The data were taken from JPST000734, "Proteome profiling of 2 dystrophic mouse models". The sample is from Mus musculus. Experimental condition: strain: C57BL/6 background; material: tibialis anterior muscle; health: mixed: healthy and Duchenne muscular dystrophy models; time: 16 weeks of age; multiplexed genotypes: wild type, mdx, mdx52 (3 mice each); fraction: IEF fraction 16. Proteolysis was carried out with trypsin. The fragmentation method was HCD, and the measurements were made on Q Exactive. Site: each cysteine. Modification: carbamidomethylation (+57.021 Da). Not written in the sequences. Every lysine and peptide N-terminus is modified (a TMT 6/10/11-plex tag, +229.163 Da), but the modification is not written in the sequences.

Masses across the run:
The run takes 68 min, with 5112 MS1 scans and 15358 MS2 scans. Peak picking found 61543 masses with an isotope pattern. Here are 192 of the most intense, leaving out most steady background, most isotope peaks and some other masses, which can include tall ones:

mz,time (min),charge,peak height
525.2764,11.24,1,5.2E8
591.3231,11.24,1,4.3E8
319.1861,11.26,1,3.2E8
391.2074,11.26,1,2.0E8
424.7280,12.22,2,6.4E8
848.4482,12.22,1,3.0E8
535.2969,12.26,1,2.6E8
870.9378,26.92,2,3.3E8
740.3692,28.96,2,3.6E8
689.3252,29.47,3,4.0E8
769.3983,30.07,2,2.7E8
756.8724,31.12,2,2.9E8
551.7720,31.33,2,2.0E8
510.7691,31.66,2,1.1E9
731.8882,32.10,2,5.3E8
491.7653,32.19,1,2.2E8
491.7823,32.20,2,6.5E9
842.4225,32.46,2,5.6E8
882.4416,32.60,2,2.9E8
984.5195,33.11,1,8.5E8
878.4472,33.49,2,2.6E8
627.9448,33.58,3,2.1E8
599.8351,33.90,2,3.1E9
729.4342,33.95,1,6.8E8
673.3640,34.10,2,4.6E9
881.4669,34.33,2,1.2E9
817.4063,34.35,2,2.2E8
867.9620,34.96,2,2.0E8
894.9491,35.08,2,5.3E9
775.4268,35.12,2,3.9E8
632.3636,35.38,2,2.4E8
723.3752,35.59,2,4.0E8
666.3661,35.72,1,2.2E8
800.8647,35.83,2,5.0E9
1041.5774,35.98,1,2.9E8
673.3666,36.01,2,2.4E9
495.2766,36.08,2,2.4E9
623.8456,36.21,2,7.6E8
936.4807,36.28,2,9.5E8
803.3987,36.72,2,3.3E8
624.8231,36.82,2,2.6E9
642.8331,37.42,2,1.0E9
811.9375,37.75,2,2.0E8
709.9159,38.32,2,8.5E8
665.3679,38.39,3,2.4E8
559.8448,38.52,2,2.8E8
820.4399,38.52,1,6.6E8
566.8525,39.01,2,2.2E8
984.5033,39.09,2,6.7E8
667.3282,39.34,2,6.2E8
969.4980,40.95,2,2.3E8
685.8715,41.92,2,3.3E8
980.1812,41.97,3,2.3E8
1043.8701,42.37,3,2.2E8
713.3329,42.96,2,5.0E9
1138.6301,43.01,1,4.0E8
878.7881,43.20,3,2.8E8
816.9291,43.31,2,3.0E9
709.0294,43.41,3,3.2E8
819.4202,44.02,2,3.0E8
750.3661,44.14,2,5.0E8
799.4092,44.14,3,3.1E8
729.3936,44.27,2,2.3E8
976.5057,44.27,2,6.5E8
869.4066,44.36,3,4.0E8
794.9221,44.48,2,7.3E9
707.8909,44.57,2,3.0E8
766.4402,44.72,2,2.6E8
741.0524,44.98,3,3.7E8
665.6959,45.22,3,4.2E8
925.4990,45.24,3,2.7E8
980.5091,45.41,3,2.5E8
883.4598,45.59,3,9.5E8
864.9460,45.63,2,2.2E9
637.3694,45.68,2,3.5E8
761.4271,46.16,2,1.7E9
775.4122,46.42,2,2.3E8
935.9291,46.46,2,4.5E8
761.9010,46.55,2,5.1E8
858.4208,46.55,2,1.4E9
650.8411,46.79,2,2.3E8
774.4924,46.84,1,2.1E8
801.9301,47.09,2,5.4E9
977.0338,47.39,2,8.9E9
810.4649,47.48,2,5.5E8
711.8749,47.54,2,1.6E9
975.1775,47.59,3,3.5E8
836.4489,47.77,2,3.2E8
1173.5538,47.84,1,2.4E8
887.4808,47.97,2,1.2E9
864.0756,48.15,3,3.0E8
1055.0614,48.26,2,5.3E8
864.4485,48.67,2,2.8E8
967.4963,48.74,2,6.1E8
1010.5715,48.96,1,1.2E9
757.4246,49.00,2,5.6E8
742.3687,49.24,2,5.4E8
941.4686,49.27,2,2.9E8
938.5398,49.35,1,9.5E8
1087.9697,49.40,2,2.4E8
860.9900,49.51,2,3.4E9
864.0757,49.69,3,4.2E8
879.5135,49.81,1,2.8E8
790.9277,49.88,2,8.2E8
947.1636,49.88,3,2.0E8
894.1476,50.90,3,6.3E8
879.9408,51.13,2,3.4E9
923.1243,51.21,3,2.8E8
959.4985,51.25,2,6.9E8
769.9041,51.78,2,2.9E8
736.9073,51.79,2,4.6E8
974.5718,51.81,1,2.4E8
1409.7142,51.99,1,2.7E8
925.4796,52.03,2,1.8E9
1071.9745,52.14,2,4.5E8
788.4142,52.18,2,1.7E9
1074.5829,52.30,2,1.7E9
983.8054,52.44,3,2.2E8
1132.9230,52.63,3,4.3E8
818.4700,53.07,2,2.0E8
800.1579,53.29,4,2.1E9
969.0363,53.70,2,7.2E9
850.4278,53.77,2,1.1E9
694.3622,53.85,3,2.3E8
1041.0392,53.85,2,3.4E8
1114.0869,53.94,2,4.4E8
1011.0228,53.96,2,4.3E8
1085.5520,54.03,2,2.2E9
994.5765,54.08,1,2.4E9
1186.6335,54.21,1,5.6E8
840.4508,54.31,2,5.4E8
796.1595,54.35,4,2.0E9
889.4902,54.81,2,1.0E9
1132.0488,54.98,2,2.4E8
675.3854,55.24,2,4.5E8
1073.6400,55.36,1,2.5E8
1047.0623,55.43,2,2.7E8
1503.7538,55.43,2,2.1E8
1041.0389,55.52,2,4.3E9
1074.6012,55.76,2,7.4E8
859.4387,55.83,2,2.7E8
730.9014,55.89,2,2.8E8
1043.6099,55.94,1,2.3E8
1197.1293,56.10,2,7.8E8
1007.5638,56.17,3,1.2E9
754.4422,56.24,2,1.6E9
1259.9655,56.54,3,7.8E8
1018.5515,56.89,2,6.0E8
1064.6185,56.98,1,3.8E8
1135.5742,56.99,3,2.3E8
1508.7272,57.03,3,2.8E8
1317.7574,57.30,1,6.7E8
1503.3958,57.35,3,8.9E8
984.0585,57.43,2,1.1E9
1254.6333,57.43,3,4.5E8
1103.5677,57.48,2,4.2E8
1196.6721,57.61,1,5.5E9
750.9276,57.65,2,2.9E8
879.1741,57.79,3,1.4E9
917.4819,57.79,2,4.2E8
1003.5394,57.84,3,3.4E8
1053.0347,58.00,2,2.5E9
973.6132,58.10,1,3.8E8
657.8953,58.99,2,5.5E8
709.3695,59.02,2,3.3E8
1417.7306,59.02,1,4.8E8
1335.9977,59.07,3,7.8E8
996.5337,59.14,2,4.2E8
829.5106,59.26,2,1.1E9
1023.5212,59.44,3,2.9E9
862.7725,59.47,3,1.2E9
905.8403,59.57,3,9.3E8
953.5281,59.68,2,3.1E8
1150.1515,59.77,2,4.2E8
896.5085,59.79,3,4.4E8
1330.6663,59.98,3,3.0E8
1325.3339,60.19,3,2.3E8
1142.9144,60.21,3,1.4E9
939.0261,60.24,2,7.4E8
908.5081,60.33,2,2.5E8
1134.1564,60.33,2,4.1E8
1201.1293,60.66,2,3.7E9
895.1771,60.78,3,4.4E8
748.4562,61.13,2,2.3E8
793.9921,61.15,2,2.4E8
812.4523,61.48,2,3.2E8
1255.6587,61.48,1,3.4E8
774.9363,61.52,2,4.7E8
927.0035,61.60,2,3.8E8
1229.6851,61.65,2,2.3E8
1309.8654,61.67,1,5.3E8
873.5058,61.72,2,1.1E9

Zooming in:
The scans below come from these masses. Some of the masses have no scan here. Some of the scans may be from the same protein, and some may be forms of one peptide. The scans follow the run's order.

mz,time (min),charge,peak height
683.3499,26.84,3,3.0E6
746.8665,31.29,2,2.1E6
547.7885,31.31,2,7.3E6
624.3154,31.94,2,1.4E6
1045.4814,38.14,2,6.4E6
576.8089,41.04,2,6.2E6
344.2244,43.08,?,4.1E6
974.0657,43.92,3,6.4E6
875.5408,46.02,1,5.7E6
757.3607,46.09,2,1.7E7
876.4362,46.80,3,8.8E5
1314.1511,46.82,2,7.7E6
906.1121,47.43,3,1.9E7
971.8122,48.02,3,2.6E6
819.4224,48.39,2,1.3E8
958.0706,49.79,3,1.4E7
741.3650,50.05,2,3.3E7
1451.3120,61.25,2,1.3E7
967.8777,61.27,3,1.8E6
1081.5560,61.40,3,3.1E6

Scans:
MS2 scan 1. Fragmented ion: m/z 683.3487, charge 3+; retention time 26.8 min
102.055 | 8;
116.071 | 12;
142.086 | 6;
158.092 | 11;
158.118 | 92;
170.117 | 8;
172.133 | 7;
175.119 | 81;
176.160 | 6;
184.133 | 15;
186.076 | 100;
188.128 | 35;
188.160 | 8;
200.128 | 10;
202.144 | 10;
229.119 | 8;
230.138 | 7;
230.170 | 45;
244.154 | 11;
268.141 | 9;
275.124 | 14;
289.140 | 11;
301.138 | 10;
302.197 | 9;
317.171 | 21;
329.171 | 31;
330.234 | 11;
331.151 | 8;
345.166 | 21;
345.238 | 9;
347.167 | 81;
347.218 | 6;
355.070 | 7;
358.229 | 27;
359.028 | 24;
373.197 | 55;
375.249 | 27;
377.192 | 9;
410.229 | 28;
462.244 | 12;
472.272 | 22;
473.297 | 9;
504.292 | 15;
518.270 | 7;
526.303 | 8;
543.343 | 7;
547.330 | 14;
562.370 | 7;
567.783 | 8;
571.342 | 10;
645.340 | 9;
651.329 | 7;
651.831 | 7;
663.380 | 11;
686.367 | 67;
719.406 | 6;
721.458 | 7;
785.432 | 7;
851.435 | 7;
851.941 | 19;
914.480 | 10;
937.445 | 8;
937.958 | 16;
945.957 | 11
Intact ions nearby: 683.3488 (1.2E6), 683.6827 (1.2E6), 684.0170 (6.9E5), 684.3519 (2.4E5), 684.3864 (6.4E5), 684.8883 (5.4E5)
Sequence: QNVDVEAEDKDGDR, confident
Peak annotations:
y1: 175.119
y3: 347.167
y5^2: 410.229
y8^2: 567.783
b1: 358.229
b2: 472.272
b3: 571.342
b4: 686.367
b5: 785.432
b6: 914.480
b11^2: 851.435
y1-NH3: 158.092
a1: 330.234
a3: 543.343
internal DKDG: 645.340
imm E: 102.055
tag ion: 230.170

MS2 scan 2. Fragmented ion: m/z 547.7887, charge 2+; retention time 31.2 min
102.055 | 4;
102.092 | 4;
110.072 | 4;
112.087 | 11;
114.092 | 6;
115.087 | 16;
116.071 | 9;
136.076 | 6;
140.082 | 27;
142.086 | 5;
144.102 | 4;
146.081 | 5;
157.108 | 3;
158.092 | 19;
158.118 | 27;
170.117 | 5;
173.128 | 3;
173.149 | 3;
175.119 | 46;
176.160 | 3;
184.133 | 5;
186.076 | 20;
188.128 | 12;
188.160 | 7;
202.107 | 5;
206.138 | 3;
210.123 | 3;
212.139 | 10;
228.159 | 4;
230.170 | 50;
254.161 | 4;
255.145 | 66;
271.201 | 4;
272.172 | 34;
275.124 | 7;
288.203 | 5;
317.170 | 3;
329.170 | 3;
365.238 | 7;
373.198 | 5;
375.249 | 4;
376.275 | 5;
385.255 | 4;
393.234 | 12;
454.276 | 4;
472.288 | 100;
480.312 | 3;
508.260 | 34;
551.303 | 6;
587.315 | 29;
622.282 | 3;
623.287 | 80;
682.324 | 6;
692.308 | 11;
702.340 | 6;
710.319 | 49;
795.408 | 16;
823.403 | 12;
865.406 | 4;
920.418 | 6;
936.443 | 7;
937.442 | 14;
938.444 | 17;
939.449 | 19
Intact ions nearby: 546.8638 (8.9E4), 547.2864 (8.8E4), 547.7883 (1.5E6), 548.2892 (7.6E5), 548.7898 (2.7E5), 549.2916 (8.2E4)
Sequence: YDDSIPR, confident
Peak annotations:
y1: 175.119
y2: 272.172
y3: 385.255
y4: 472.288
y5: 587.315
y6: 702.340
b1: 393.234
b2: 508.260
b3: 623.287
b4: 710.319
b5: 823.403
y1-H2O: 157.108
y1-NH3: 158.092
y2-H2O: 254.161
y2-NH3: 255.145
y4-H2O: 454.276
b4-H2O: 692.308
a1: 365.238
a4: 682.324
a5: 795.408
imm R-NH3: 112.087
imm Y: 136.076
tag ion: 230.170

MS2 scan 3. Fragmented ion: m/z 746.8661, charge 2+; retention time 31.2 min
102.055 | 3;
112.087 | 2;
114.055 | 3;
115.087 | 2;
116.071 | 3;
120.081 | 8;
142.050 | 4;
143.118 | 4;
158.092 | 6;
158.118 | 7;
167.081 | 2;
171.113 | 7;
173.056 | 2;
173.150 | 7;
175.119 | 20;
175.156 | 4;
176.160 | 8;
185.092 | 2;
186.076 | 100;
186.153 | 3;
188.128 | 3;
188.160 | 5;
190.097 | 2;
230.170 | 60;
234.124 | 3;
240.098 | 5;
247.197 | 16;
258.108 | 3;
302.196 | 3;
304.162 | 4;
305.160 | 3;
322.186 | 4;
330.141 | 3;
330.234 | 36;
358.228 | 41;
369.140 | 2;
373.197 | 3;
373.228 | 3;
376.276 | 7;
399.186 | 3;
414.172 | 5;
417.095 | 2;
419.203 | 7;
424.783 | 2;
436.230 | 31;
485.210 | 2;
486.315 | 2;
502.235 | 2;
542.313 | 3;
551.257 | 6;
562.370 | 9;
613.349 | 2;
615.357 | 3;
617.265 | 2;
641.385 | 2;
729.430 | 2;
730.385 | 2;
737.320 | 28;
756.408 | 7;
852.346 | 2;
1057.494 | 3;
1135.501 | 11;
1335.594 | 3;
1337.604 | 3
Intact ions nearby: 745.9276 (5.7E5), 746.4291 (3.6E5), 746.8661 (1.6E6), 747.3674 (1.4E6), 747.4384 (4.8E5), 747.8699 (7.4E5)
Sequence: QPSVDGEDNFR, confident
Peak annotations:
y1: 175.119
y2: 322.186
y3: 436.230
y4: 551.257
y6: 737.320
y7: 852.346
y10: 1135.501
b1: 358.228
b3: 542.313
b4: 641.385
b5: 756.408
b8: 1057.494
y1-NH3: 158.092
y2-NH3: 305.160
y3-NH3: 419.203
a1: 330.234
internal PSVD: 399.186
imm E: 102.055
imm R-NH3: 112.087
imm F: 120.081
tag ion: 230.170

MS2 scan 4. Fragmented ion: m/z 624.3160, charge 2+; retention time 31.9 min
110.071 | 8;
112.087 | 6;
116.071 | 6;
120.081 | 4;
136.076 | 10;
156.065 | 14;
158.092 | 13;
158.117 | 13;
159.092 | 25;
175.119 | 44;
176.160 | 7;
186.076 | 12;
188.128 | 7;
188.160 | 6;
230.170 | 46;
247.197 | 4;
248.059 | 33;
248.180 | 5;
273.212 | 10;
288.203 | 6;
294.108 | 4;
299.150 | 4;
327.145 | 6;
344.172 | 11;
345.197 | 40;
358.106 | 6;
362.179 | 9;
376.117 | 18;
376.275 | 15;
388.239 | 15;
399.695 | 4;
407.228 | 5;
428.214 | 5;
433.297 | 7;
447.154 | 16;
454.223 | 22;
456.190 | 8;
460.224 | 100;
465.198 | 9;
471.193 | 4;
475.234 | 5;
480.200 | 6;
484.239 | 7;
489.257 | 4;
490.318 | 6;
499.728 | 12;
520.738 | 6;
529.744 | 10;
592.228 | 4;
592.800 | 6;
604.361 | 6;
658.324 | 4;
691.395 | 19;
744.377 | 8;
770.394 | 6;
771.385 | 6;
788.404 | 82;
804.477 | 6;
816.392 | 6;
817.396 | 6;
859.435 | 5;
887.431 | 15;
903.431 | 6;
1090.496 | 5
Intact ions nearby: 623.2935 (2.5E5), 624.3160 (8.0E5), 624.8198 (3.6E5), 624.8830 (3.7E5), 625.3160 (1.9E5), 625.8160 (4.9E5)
Sequence: DDPTTGAWR, confident
Peak annotations:
y1: 175.119
y4: 489.257
y7: 788.404
y8: 903.431
b1: 345.197
b2: 460.224
b4: 658.324
b6: 816.392
b7: 887.431
y1-NH3: 158.092
y2-NH3: 344.172
y7-H2O: 770.394
y7-NH3: 771.385
a7: 859.435
internal PTTGA: 428.214
imm R-NH3: 112.087
imm W: 159.092
tag ion: 230.170

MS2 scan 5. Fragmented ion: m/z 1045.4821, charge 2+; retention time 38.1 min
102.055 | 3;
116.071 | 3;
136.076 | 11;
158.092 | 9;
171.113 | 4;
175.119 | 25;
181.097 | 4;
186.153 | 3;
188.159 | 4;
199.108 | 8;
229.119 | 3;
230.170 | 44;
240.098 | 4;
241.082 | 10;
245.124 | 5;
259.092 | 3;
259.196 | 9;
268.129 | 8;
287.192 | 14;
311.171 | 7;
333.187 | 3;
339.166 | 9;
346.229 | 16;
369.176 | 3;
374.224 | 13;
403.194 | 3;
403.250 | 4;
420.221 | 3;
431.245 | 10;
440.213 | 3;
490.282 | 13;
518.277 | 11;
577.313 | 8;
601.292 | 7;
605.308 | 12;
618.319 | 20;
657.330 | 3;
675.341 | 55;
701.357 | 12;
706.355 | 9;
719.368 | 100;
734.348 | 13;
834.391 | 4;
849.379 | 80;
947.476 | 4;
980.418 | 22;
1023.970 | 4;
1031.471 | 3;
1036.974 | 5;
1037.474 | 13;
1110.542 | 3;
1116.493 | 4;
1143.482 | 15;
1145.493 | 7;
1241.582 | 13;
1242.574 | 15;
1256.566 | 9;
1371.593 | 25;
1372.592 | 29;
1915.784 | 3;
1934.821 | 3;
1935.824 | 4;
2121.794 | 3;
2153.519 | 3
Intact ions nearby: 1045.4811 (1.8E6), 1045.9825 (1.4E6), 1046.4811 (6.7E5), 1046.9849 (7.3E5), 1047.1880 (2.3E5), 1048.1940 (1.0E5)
Sequence: GSGSSEDMYLDTPTSASR, confident
Peak annotations:
y1: 175.119
y3: 333.187
y4: 420.221
y6: 618.319
y7: 719.368
y8: 834.391
y9: 947.476
y10: 1110.542
y11: 1241.582
b1: 287.192
b2: 374.224
b3: 431.245
b4: 518.277
b5: 605.308
b6: 734.348
b7: 849.379
b8: 980.418
b9: 1143.482
b10: 1256.566
b11: 1371.593
y1-NH3: 158.092
y2-NH3: 245.124
y4-NH3: 403.194
y6-NH3: 601.292
y7-H2O: 701.357
a1: 259.196
a2: 346.229
a3: 403.250
a4: 490.282
a5: 577.313
a6: 706.355
precursor-NH3^2: 1036.974
internal TP-CO: 171.113
internal TP-H2O: 181.097
internal TP: 199.108
internal LD: 229.119
imm E: 102.055
imm Y: 136.076
tag ion: 230.170
b11 13C: 1372.592

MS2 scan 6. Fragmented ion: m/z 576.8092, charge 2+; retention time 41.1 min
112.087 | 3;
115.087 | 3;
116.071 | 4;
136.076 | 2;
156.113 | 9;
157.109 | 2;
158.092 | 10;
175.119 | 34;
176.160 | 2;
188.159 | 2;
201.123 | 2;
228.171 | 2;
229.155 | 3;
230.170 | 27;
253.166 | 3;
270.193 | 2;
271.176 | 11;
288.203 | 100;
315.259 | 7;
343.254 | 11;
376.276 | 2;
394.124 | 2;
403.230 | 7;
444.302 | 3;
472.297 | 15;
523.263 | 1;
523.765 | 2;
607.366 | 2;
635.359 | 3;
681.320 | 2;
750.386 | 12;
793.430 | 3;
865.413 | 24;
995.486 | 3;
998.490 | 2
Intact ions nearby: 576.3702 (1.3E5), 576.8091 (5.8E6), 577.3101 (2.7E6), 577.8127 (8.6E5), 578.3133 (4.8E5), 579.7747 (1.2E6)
Sequence: LEYDDLR, fairly confident
Peak annotations:
y1: 175.119
y2: 288.203
y3: 403.230
y5: 681.320
b1: 343.254
b2: 472.297
b3: 635.359
b4: 750.386
b5: 865.413
y1-H2O: 157.109
y1-NH3: 158.092
y2-H2O: 270.193
y2-NH3: 271.176
a1: 315.259
a2: 444.302
a3: 607.366
internal YDD: 394.124
imm R-NH3: 112.087
imm Y: 136.076
tag ion: 230.170

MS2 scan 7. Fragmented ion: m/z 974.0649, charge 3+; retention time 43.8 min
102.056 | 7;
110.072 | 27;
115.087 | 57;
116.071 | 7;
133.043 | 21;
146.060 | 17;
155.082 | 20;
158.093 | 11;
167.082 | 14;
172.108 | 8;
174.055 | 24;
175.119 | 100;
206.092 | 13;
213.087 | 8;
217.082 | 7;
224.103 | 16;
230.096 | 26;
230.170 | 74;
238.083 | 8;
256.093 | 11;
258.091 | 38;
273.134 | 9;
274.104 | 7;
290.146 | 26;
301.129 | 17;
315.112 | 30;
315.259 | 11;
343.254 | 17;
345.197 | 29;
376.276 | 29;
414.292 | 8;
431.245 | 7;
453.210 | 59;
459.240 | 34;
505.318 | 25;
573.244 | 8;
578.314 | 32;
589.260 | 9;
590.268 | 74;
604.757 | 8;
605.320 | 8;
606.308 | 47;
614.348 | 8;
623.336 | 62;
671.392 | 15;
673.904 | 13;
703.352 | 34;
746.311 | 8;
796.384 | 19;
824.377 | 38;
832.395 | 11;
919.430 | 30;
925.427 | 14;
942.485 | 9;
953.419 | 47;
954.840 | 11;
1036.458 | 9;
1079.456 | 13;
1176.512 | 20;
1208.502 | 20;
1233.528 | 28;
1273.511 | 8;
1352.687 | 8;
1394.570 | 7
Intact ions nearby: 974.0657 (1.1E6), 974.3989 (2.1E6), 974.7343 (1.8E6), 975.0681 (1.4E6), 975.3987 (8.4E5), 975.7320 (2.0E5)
Sequence: DNFW[Dioxidation]EM[Oxidation]GDTGPCGPCSEIHYDR, leaning; alternatively DNFW[Dioxidation]EMGDTGP[Oxidation]CGPCSEIHYDR, doubtful
Same sequence; the site is what is uncertain.
Peak annotations for the leading candidate:
y1: 175.119
y2: 290.146
y3: 453.210
y4: 590.268
y5: 703.352
y6: 832.395
y7: 919.430
y8: 1079.456
y9: 1176.512
y10: 1233.528
b1: 345.197
b2: 459.240
b3: 606.308
b4: 824.377
b5: 953.419
y1-NH3: 158.093
y4-NH3: 573.244
b6-CH4SO: 1036.458
b8-CH4SO: 1208.502
a2: 431.245
a3: 578.314
a4: 796.384
a5: 925.427
internal GP: 155.082
internal DT: 217.082
internal PC-CO: 230.096
internal GDT-H2O: 256.093
internal PC: 258.091
internal HY-CO: 273.134
internal GDT: 274.104
internal HY: 301.129
internal GPC: 315.112
imm E: 102.056
imm H: 110.072
imm C(cam): 133.043
tag ion: 230.170

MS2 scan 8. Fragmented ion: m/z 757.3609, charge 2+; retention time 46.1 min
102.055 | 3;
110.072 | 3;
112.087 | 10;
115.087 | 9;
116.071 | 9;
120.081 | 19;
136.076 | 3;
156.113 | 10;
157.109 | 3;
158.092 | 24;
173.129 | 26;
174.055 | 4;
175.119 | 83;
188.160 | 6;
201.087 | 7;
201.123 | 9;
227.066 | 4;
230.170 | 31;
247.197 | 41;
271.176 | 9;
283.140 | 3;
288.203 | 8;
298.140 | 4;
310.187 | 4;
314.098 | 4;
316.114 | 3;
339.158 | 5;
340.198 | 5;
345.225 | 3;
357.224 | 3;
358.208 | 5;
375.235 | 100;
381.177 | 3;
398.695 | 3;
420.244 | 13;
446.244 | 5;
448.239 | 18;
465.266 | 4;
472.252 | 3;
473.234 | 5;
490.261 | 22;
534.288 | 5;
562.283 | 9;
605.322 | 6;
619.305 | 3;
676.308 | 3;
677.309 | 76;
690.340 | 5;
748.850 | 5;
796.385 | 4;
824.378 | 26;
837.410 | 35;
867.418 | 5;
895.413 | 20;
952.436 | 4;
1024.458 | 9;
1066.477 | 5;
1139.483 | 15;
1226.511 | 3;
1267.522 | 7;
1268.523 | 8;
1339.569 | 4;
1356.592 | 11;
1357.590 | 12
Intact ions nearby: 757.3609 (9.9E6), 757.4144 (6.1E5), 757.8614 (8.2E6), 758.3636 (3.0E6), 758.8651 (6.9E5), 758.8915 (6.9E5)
Sequence: W[Dioxidation]NDFAEDSLR, fairly confident
Peak annotations:
y1: 175.119
y2: 288.203
y3: 375.235
y4: 490.261
y5: 619.305
y6: 690.340
y7: 837.410
y8: 952.436
y9: 1066.477
b1: 448.239
b2: 562.283
b3: 677.309
b4: 824.378
b5: 895.413
b6: 1024.458
b7: 1139.483
b8: 1226.511
y1-H2O: 157.109
y1-NH3: 158.092
y2-NH3: 271.176
y3-H2O: 357.224
y3-NH3: 358.208
y4-H2O: 472.252
y4-NH3: 473.234
a1: 420.244
a2: 534.288
a4: 796.385
a5: 867.418
precursor-NH3^2: 748.850
internal SL-CO: 173.129
internal AE: 201.087
internal SL: 201.123
internal AED: 316.114
imm E: 102.055
imm R-NH3: 112.087
imm F: 120.081
tag ion: 230.170

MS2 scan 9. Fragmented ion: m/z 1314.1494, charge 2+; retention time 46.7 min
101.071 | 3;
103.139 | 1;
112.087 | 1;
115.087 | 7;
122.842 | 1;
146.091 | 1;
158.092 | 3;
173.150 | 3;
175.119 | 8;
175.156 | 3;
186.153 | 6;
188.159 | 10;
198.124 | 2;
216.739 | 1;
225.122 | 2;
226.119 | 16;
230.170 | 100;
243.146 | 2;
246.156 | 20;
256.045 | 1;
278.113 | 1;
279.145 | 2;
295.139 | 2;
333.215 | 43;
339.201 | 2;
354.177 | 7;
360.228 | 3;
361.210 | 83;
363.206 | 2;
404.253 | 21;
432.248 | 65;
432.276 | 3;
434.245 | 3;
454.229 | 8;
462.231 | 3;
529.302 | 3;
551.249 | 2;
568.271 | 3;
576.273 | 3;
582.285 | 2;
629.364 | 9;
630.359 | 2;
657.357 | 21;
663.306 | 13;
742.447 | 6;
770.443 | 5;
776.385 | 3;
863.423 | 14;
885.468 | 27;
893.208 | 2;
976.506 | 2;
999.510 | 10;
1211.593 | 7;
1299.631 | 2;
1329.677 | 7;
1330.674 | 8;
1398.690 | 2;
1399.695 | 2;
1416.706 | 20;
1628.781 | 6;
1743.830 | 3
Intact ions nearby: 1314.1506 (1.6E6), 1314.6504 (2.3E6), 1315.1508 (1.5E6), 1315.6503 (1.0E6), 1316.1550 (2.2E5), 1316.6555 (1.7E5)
Sequence: MAPQLDNPDSPQQISISNSEAR, confident
Peak annotations:
y1: 175.119
y2: 246.156
y4: 462.231
y5: 576.273
y6: 663.306
y7: 776.385
y8: 863.423
y9: 976.506
y12: 1329.677
y13: 1416.706
y15: 1628.781
b1: 361.210
b2: 432.248
b3: 529.302
b4: 657.357
b5: 770.443
b6: 885.468
b7: 999.510
b9: 1211.593
y1-NH3: 158.092
y13-H2O: 1398.690
a1: 333.215
a2: 404.253
a4: 629.364
a5: 742.447
internal PQ-CO: 198.124
internal PQ: 226.119
internal PQL: 339.201
internal PQQ: 354.177
internal PQLD: 454.229
internal PQLDN: 568.271
imm Q: 101.071
imm R-NH3: 112.087
tag ion: 230.170
y12 13C: 1330.674
y13-H2O 13C: 1399.695

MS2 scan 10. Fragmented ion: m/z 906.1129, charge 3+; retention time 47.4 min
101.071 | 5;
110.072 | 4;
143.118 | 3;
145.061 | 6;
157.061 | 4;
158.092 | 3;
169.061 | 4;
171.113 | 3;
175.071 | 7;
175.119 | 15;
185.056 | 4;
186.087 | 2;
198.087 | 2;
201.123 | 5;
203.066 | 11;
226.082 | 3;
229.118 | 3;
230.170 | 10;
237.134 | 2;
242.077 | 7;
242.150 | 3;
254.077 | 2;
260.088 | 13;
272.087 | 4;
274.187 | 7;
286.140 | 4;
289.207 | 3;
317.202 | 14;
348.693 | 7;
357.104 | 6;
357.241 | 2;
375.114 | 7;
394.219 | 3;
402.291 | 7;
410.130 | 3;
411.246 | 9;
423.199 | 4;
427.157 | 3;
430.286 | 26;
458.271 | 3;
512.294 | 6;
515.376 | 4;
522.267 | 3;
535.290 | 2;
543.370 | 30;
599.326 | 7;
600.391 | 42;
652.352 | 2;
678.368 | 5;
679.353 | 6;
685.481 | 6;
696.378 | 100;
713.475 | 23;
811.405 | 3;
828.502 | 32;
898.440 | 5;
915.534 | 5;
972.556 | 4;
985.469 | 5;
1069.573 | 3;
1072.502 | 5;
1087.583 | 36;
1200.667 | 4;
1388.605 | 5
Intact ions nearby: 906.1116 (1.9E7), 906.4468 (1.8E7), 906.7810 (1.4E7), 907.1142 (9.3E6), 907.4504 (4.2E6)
Sequence: SLLGLDSGDLQGGSDSSSDPSTHVR, confident
Peak annotations:
y1: 175.119
y2: 274.187
y3: 411.246
y4: 512.294
y5: 599.326
y6: 696.378
y6^2: 348.693
y7: 811.405
y8: 898.440
y9: 985.469
y10: 1072.502
y14: 1388.605
b1: 317.202
b2: 430.286
b3: 543.370
b4: 600.391
b5: 713.475
b6: 828.502
b7: 915.534
b8: 972.556
b9: 1087.583
b10: 1200.667
y1-NH3: 158.092
y3-NH3: 394.219
y6-H2O: 678.368
y6-NH3: 679.353
b9-H2O: 1069.573
a1: 289.207
a2: 402.291
a3: 515.376
a5: 685.481
internal LG-CO: 143.118
internal SG: 145.061
internal SS-H2O: 157.061
internal LG: 171.113
internal SS: 175.071
internal DS-H2O: 185.056
internal QG: 186.087
internal LD-CO: 201.123
internal DS: 203.066
internal LD: 229.118
internal HV: 237.134
internal DSG-H2O: 242.077
internal LQ: 242.150
internal DSG: 260.088
internal GLD: 286.140
internal DSGD: 375.114
internal PSTH: 423.199
internal PSTHV: 522.267
imm Q: 101.071
imm H: 110.072
tag ion: 230.170

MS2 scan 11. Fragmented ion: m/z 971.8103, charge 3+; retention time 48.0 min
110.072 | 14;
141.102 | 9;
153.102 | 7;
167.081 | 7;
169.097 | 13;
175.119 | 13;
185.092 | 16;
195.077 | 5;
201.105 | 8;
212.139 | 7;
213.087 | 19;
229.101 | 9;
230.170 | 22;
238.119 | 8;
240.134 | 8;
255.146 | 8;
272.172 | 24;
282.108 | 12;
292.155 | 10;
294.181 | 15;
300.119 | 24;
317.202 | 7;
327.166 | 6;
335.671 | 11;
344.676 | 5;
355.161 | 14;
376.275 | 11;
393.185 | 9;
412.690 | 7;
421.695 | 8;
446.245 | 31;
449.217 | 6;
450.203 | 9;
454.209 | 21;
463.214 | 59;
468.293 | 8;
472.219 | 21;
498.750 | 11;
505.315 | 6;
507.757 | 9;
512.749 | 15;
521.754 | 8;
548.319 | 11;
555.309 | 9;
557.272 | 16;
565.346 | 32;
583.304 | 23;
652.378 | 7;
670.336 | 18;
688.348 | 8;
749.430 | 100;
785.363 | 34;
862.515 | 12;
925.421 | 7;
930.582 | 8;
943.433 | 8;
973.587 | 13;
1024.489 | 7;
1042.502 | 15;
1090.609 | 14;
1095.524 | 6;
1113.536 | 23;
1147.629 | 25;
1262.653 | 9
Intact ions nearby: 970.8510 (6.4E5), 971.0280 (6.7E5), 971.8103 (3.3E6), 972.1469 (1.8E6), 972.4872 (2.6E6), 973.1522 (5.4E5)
Sequence: SEHSN[Deamidated]GTVAPDSPAADGPMLPSPPVPR, confident
Peak annotations:
y1: 175.119
y2: 272.172
y4: 468.293
y5: 565.346
y6: 652.378
y7: 749.430
y8: 862.515
y10: 1090.609
y11: 1147.629
y12: 1262.653
b1: 317.202
b2: 446.245
b3: 583.304
b3^2: 292.155
b4: 670.336
b4^2: 335.671
b5: 785.363
b5^2: 393.185
b6^2: 421.695
b7: 943.433
b7^2: 472.219
b8: 1042.502
b8^2: 521.754
b9: 1113.536
b9^2: 557.272
y2-NH3: 255.146
y5-NH3: 548.319
b6-H2O^2: 412.690
b7-H2O: 925.421
b7-H2O^2: 463.214
b8-H2O: 1024.489
b8-H2O^2: 512.749
b9-H2O: 1095.524
a3: 555.309
internal AP-CO: 141.102
internal SP-H2O: 167.081
internal AP: 169.097
internal SP: 185.092
internal PM-CO: 201.105
internal PD: 213.087
internal PM: 229.101
internal PAA: 240.134
internal PDS-H2O: 282.108
internal PPV: 294.181
internal PDS: 300.119
internal SPAA: 327.166
internal PAAD: 355.161
imm H: 110.072
tag ion: 230.170

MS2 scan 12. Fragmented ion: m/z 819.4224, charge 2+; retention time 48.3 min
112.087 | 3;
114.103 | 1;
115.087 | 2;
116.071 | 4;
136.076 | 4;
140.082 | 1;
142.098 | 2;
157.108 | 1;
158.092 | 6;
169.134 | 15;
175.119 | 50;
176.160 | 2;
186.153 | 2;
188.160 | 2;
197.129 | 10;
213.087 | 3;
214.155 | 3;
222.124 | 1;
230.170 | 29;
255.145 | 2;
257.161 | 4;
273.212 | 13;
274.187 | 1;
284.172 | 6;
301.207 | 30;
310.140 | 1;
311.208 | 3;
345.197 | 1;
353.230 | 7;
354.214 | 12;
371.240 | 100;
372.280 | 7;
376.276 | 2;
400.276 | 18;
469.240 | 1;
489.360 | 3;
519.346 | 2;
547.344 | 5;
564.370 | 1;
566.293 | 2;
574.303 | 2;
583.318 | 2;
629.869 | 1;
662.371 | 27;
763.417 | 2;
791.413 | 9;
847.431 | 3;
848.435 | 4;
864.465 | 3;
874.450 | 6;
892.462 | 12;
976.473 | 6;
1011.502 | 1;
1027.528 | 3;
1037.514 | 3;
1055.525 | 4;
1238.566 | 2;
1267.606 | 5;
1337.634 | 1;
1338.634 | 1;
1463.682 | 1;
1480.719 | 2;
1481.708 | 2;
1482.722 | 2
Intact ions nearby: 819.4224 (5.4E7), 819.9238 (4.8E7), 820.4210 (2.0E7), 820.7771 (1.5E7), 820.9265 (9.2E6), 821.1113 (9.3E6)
Sequence: AVFDETYPDPVR, confident
Peak annotations:
y1: 175.119
y2: 274.187
y3: 371.240
y5: 583.318
y7: 847.431
y8: 976.473
y10: 1238.566
y11: 1337.634
b1: 301.207
b2: 400.276
b3: 547.344
b4: 662.371
b5: 791.413
b6: 892.462
b7: 1055.525
b9: 1267.606
y1-H2O: 157.108
y1-NH3: 158.092
y2-NH3: 257.161
y3-H2O: 353.230
y3-NH3: 354.214
y4-NH3: 469.240
y5-NH3: 566.293
b6-H2O: 874.450
b7-H2O: 1037.514
a1: 273.212
a2: 372.280
a3: 519.346
a5: 763.417
a6: 864.465
a7: 1027.528
internal PV-CO: 169.134
internal PV: 197.129
internal PD: 213.087
internal PDP: 310.140
imm R-NH3: 112.087
imm Y: 136.076
tag ion: 230.170
y11 13C: 1338.634

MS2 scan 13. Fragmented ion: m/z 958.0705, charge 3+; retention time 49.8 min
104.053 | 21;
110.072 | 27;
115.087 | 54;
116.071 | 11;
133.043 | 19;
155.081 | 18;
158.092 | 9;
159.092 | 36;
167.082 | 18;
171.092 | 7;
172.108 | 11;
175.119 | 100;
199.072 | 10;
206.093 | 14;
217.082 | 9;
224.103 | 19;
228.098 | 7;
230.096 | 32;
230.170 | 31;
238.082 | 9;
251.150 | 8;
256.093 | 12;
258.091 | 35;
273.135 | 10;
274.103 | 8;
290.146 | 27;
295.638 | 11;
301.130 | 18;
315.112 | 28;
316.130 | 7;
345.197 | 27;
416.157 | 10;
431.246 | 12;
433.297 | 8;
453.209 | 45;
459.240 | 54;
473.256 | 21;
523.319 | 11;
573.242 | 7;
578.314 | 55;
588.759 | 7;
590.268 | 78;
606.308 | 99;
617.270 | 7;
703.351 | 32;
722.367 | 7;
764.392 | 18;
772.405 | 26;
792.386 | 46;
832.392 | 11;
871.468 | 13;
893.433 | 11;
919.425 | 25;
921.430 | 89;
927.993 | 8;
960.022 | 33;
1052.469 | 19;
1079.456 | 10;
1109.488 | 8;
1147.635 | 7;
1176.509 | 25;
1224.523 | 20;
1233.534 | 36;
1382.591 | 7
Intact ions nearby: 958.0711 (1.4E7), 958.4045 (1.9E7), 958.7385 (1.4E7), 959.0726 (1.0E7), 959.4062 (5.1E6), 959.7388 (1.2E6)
Sequence: DNFWEMGDTGPCGPCSEIHYDR, confident
Peak annotations:
y1: 175.119
y2: 290.146
y3: 453.209
y4: 590.268
y4^2: 295.638
y5: 703.351
y6: 832.392
y7: 919.425
y8: 1079.456
y9: 1176.509
y9^2: 588.759
y10: 1233.534
y10^2: 617.270
b1: 345.197
b2: 459.240
b3: 606.308
b4: 792.386
b5: 921.430
b6: 1052.469
b7: 1109.488
b8: 1224.523
b10: 1382.591
y1-NH3: 158.092
y4-NH3: 573.242
a2: 431.246
a3: 578.314
a4: 764.392
a5: 893.433
internal GP: 155.081
internal DT-H2O: 199.072
internal DT: 217.082
internal PC-CO: 230.096
internal IH: 251.150
internal GDT-H2O: 256.093
internal PC: 258.091
internal HY-CO: 273.135
internal GDT: 274.103
internal HY: 301.130
internal GPC: 315.112
internal WE: 316.130
internal HYD: 416.157
imm M: 104.053
imm H: 110.072
imm C(cam): 133.043
imm W: 159.092
tag ion: 230.170

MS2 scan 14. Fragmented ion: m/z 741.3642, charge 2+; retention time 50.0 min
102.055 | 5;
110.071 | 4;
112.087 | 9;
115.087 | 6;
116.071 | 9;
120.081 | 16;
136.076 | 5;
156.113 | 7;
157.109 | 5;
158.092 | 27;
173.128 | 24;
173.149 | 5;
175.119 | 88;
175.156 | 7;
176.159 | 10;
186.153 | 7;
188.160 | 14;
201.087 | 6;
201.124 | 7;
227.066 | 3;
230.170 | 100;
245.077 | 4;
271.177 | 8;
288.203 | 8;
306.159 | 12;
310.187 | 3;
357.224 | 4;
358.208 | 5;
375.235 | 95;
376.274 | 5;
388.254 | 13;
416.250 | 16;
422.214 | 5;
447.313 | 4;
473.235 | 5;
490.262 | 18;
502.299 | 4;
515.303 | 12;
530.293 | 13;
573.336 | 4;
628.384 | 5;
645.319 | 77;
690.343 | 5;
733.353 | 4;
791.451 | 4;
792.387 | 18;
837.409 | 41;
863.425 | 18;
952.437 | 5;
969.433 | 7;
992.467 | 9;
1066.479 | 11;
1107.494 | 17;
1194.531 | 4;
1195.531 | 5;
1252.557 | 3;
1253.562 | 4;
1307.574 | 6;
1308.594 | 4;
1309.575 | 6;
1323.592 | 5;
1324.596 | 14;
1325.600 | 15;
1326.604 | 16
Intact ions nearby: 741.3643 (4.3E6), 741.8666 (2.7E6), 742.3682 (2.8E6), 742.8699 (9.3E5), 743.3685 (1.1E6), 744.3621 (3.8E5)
Compared with scan 8, the neutral mass is about 31.99 Da lighter. The peaks in common include that scan's y1, y2, y3, y4, y6, y7, y8 and y9. Shifted by that mass: scan 8's b1 to 416.250, b2 to 530.293, b3 to 645.319, b4 to 792.387, b5 to 863.425.
Sequence: WNDFAEDSLR, confident
Peak annotations:
y1: 175.119
y2: 288.203
y3: 375.235
y4: 490.262
y6: 690.343
y7: 837.409
y8: 952.437
y9: 1066.479
b1: 416.250
b2: 530.293
b3: 645.319
b4: 792.387
b5: 863.425
b6: 992.467
b7: 1107.494
b8: 1194.531
y1-H2O: 157.109
y1-NH3: 158.092
y2-NH3: 271.177
y3-H2O: 357.224
y3-NH3: 358.208
y4-NH3: 473.235
a1: 388.254
a2: 502.299
internal SL-CO: 173.128
internal AE: 201.087
internal SL: 201.124
internal ED-H2O: 227.066
internal ED: 245.077
imm E: 102.055
imm R-NH3: 112.087
imm F: 120.081
tag ion: 230.170
b8 13C: 1195.531

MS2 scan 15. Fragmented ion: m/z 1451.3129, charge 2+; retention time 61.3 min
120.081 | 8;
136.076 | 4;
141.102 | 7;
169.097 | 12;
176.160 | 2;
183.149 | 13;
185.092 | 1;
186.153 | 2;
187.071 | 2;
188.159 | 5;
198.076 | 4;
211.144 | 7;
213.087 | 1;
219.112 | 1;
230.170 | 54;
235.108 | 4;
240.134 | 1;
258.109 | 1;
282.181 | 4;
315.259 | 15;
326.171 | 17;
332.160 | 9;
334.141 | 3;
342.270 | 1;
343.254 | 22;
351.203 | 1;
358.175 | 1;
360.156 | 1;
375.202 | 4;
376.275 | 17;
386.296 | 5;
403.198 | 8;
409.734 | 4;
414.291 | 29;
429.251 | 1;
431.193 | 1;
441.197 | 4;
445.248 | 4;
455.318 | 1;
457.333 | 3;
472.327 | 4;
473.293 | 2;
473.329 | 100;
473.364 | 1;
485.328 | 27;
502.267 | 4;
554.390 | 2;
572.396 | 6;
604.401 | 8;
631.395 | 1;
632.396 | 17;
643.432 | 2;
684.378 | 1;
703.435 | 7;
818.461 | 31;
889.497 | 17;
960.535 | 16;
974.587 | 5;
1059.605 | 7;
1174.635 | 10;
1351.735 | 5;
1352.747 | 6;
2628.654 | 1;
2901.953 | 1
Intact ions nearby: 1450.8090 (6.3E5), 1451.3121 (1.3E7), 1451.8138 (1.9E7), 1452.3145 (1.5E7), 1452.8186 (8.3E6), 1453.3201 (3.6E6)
Sequence: IAAFADAAVDPIDFPLAPAYAVPK, confident
Peak annotations:
y1: 376.275
y2: 473.329
y3: 572.396
y4: 643.432
y7: 974.587
b1: 343.254
b2: 414.291
b3: 485.328
b4: 632.396
b5: 703.435
b6: 818.461
b7: 889.497
b8: 960.535
b9: 1059.605
b10: 1174.635
y2-H2O: 455.318
y3-H2O: 554.390
a1: 315.259
a2: 386.296
a3: 457.333
a4: 604.401
internal AP-CO: 141.102
internal AP: 169.097
internal PI-CO: 183.149
internal DP-CO: 185.092
internal AD: 187.071
internal PI: 211.144
internal DP: 213.087
internal AF: 219.112
internal AY: 235.108
internal APA: 240.134
internal ADA: 258.109
internal PLA: 282.181
internal DPI: 326.171
internal PAY: 332.160
internal FAD: 334.141
internal DFP: 360.156
internal APAY: 403.198
internal FPLA: 429.251
internal DPID: 441.197
internal PAYAV: 502.267
imm F: 120.081
imm Y: 136.076
tag ion: 230.170

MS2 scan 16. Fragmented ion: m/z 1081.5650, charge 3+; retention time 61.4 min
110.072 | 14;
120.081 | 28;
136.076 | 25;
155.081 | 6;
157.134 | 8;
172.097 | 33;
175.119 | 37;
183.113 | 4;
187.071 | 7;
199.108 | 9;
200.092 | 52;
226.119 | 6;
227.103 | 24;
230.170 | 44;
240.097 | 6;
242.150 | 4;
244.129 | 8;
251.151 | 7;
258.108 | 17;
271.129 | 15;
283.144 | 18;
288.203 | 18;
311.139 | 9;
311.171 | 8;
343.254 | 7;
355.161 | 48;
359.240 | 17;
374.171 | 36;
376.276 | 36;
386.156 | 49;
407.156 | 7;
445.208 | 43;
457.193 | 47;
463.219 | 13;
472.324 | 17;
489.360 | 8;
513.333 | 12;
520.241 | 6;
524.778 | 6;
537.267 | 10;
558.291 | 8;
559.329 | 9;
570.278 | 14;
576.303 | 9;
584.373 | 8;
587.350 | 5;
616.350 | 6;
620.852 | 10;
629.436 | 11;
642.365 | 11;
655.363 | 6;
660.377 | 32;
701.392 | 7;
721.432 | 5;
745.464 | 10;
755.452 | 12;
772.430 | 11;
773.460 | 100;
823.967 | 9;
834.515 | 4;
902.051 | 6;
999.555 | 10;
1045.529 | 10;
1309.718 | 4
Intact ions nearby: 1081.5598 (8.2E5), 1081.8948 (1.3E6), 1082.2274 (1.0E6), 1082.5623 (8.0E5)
Sequence: LSETLPEQLSVFYFLNSGSEANDLALR, confident
Peak annotations:
y1: 175.119
y2: 288.203
y3: 359.240
y4: 472.324
y5: 587.350
y6: 701.392
y7: 772.430
y10: 1045.529
b1: 343.254
b3: 559.329
b4: 660.377
b5: 773.460
b7: 999.555
b4-H2O: 642.365
b5-H2O: 755.452
b10-H2O: 1309.718
a5: 745.464
internal PEQ: 355.161
imm F: 120.081
imm Y: 136.076
tag ion: 230.170

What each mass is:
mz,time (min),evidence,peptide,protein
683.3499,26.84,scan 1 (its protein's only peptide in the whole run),QNVDVEAEDKDGDR,Mib1 (rests on one peptide)
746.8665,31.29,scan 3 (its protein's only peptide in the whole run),QPSVDGEDNFR,Lrrc14 (rests on one peptide)
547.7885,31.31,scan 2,YDDSIPR,Itga6
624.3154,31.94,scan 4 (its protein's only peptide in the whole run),DDPTTGAWR,Cdh13 (rests on one peptide)
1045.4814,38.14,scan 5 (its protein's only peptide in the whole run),GSGSSEDMYLDTPTSASR,Ppp1r3a (rests on one peptide)
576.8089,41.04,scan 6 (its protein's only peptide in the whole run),LEYDDLR,Dsp (or a close relative) (rests on one peptide)
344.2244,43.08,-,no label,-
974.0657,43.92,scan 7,DNFW[Dioxidation]EM[Oxidation]GDTGPCGPCSEIHYDR (site uncertain),Aars1
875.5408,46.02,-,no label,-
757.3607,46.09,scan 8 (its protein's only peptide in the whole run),W[Dioxidation]NDFAEDSLR,Opa1 (rests on one peptide)
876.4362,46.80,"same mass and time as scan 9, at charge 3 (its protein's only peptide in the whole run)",MAPQLDNPDSPQQISISNSEAR,Lama2 (rests on one peptide)
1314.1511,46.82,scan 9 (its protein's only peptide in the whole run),MAPQLDNPDSPQQISISNSEAR,Lama2 (rests on one peptide)
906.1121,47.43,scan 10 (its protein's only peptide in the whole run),SLLGLDSGDLQGGSDSSSDPSTHVR,Tsc2 (rests on one peptide)
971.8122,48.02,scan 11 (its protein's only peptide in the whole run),SEHSN[Deamidated]GTVAPDSPAADGPMLPSPPVPR,Jph2 (rests on one peptide)
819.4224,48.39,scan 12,AVFDETYPDPVR,Aars1
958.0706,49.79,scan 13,DNFWEMGDTGPCGPCSEIHYDR,Aars1
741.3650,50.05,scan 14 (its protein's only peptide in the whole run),WNDFAEDSLR,Opa1 (rests on one peptide)
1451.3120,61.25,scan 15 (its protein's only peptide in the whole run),IAAFADAAVDPIDFPLAPAYAVPK,Acat1 (rests on one peptide)
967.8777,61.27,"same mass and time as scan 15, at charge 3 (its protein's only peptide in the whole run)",IAAFADAAVDPIDFPLAPAYAVPK,Acat1 (rests on one peptide)
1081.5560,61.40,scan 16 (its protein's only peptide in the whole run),LSETLPEQLSVFYFLNSGSEANDLALR,Phykpl (rests on one peptide)

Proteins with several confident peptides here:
- Scans 7, 12 and 13: 2 peptides of Alanine--tRNA ligase, cytoplasmic (Aars1, Q8BGQ7). These scans cover residues 173-194 and 684-695 of its 968 residues.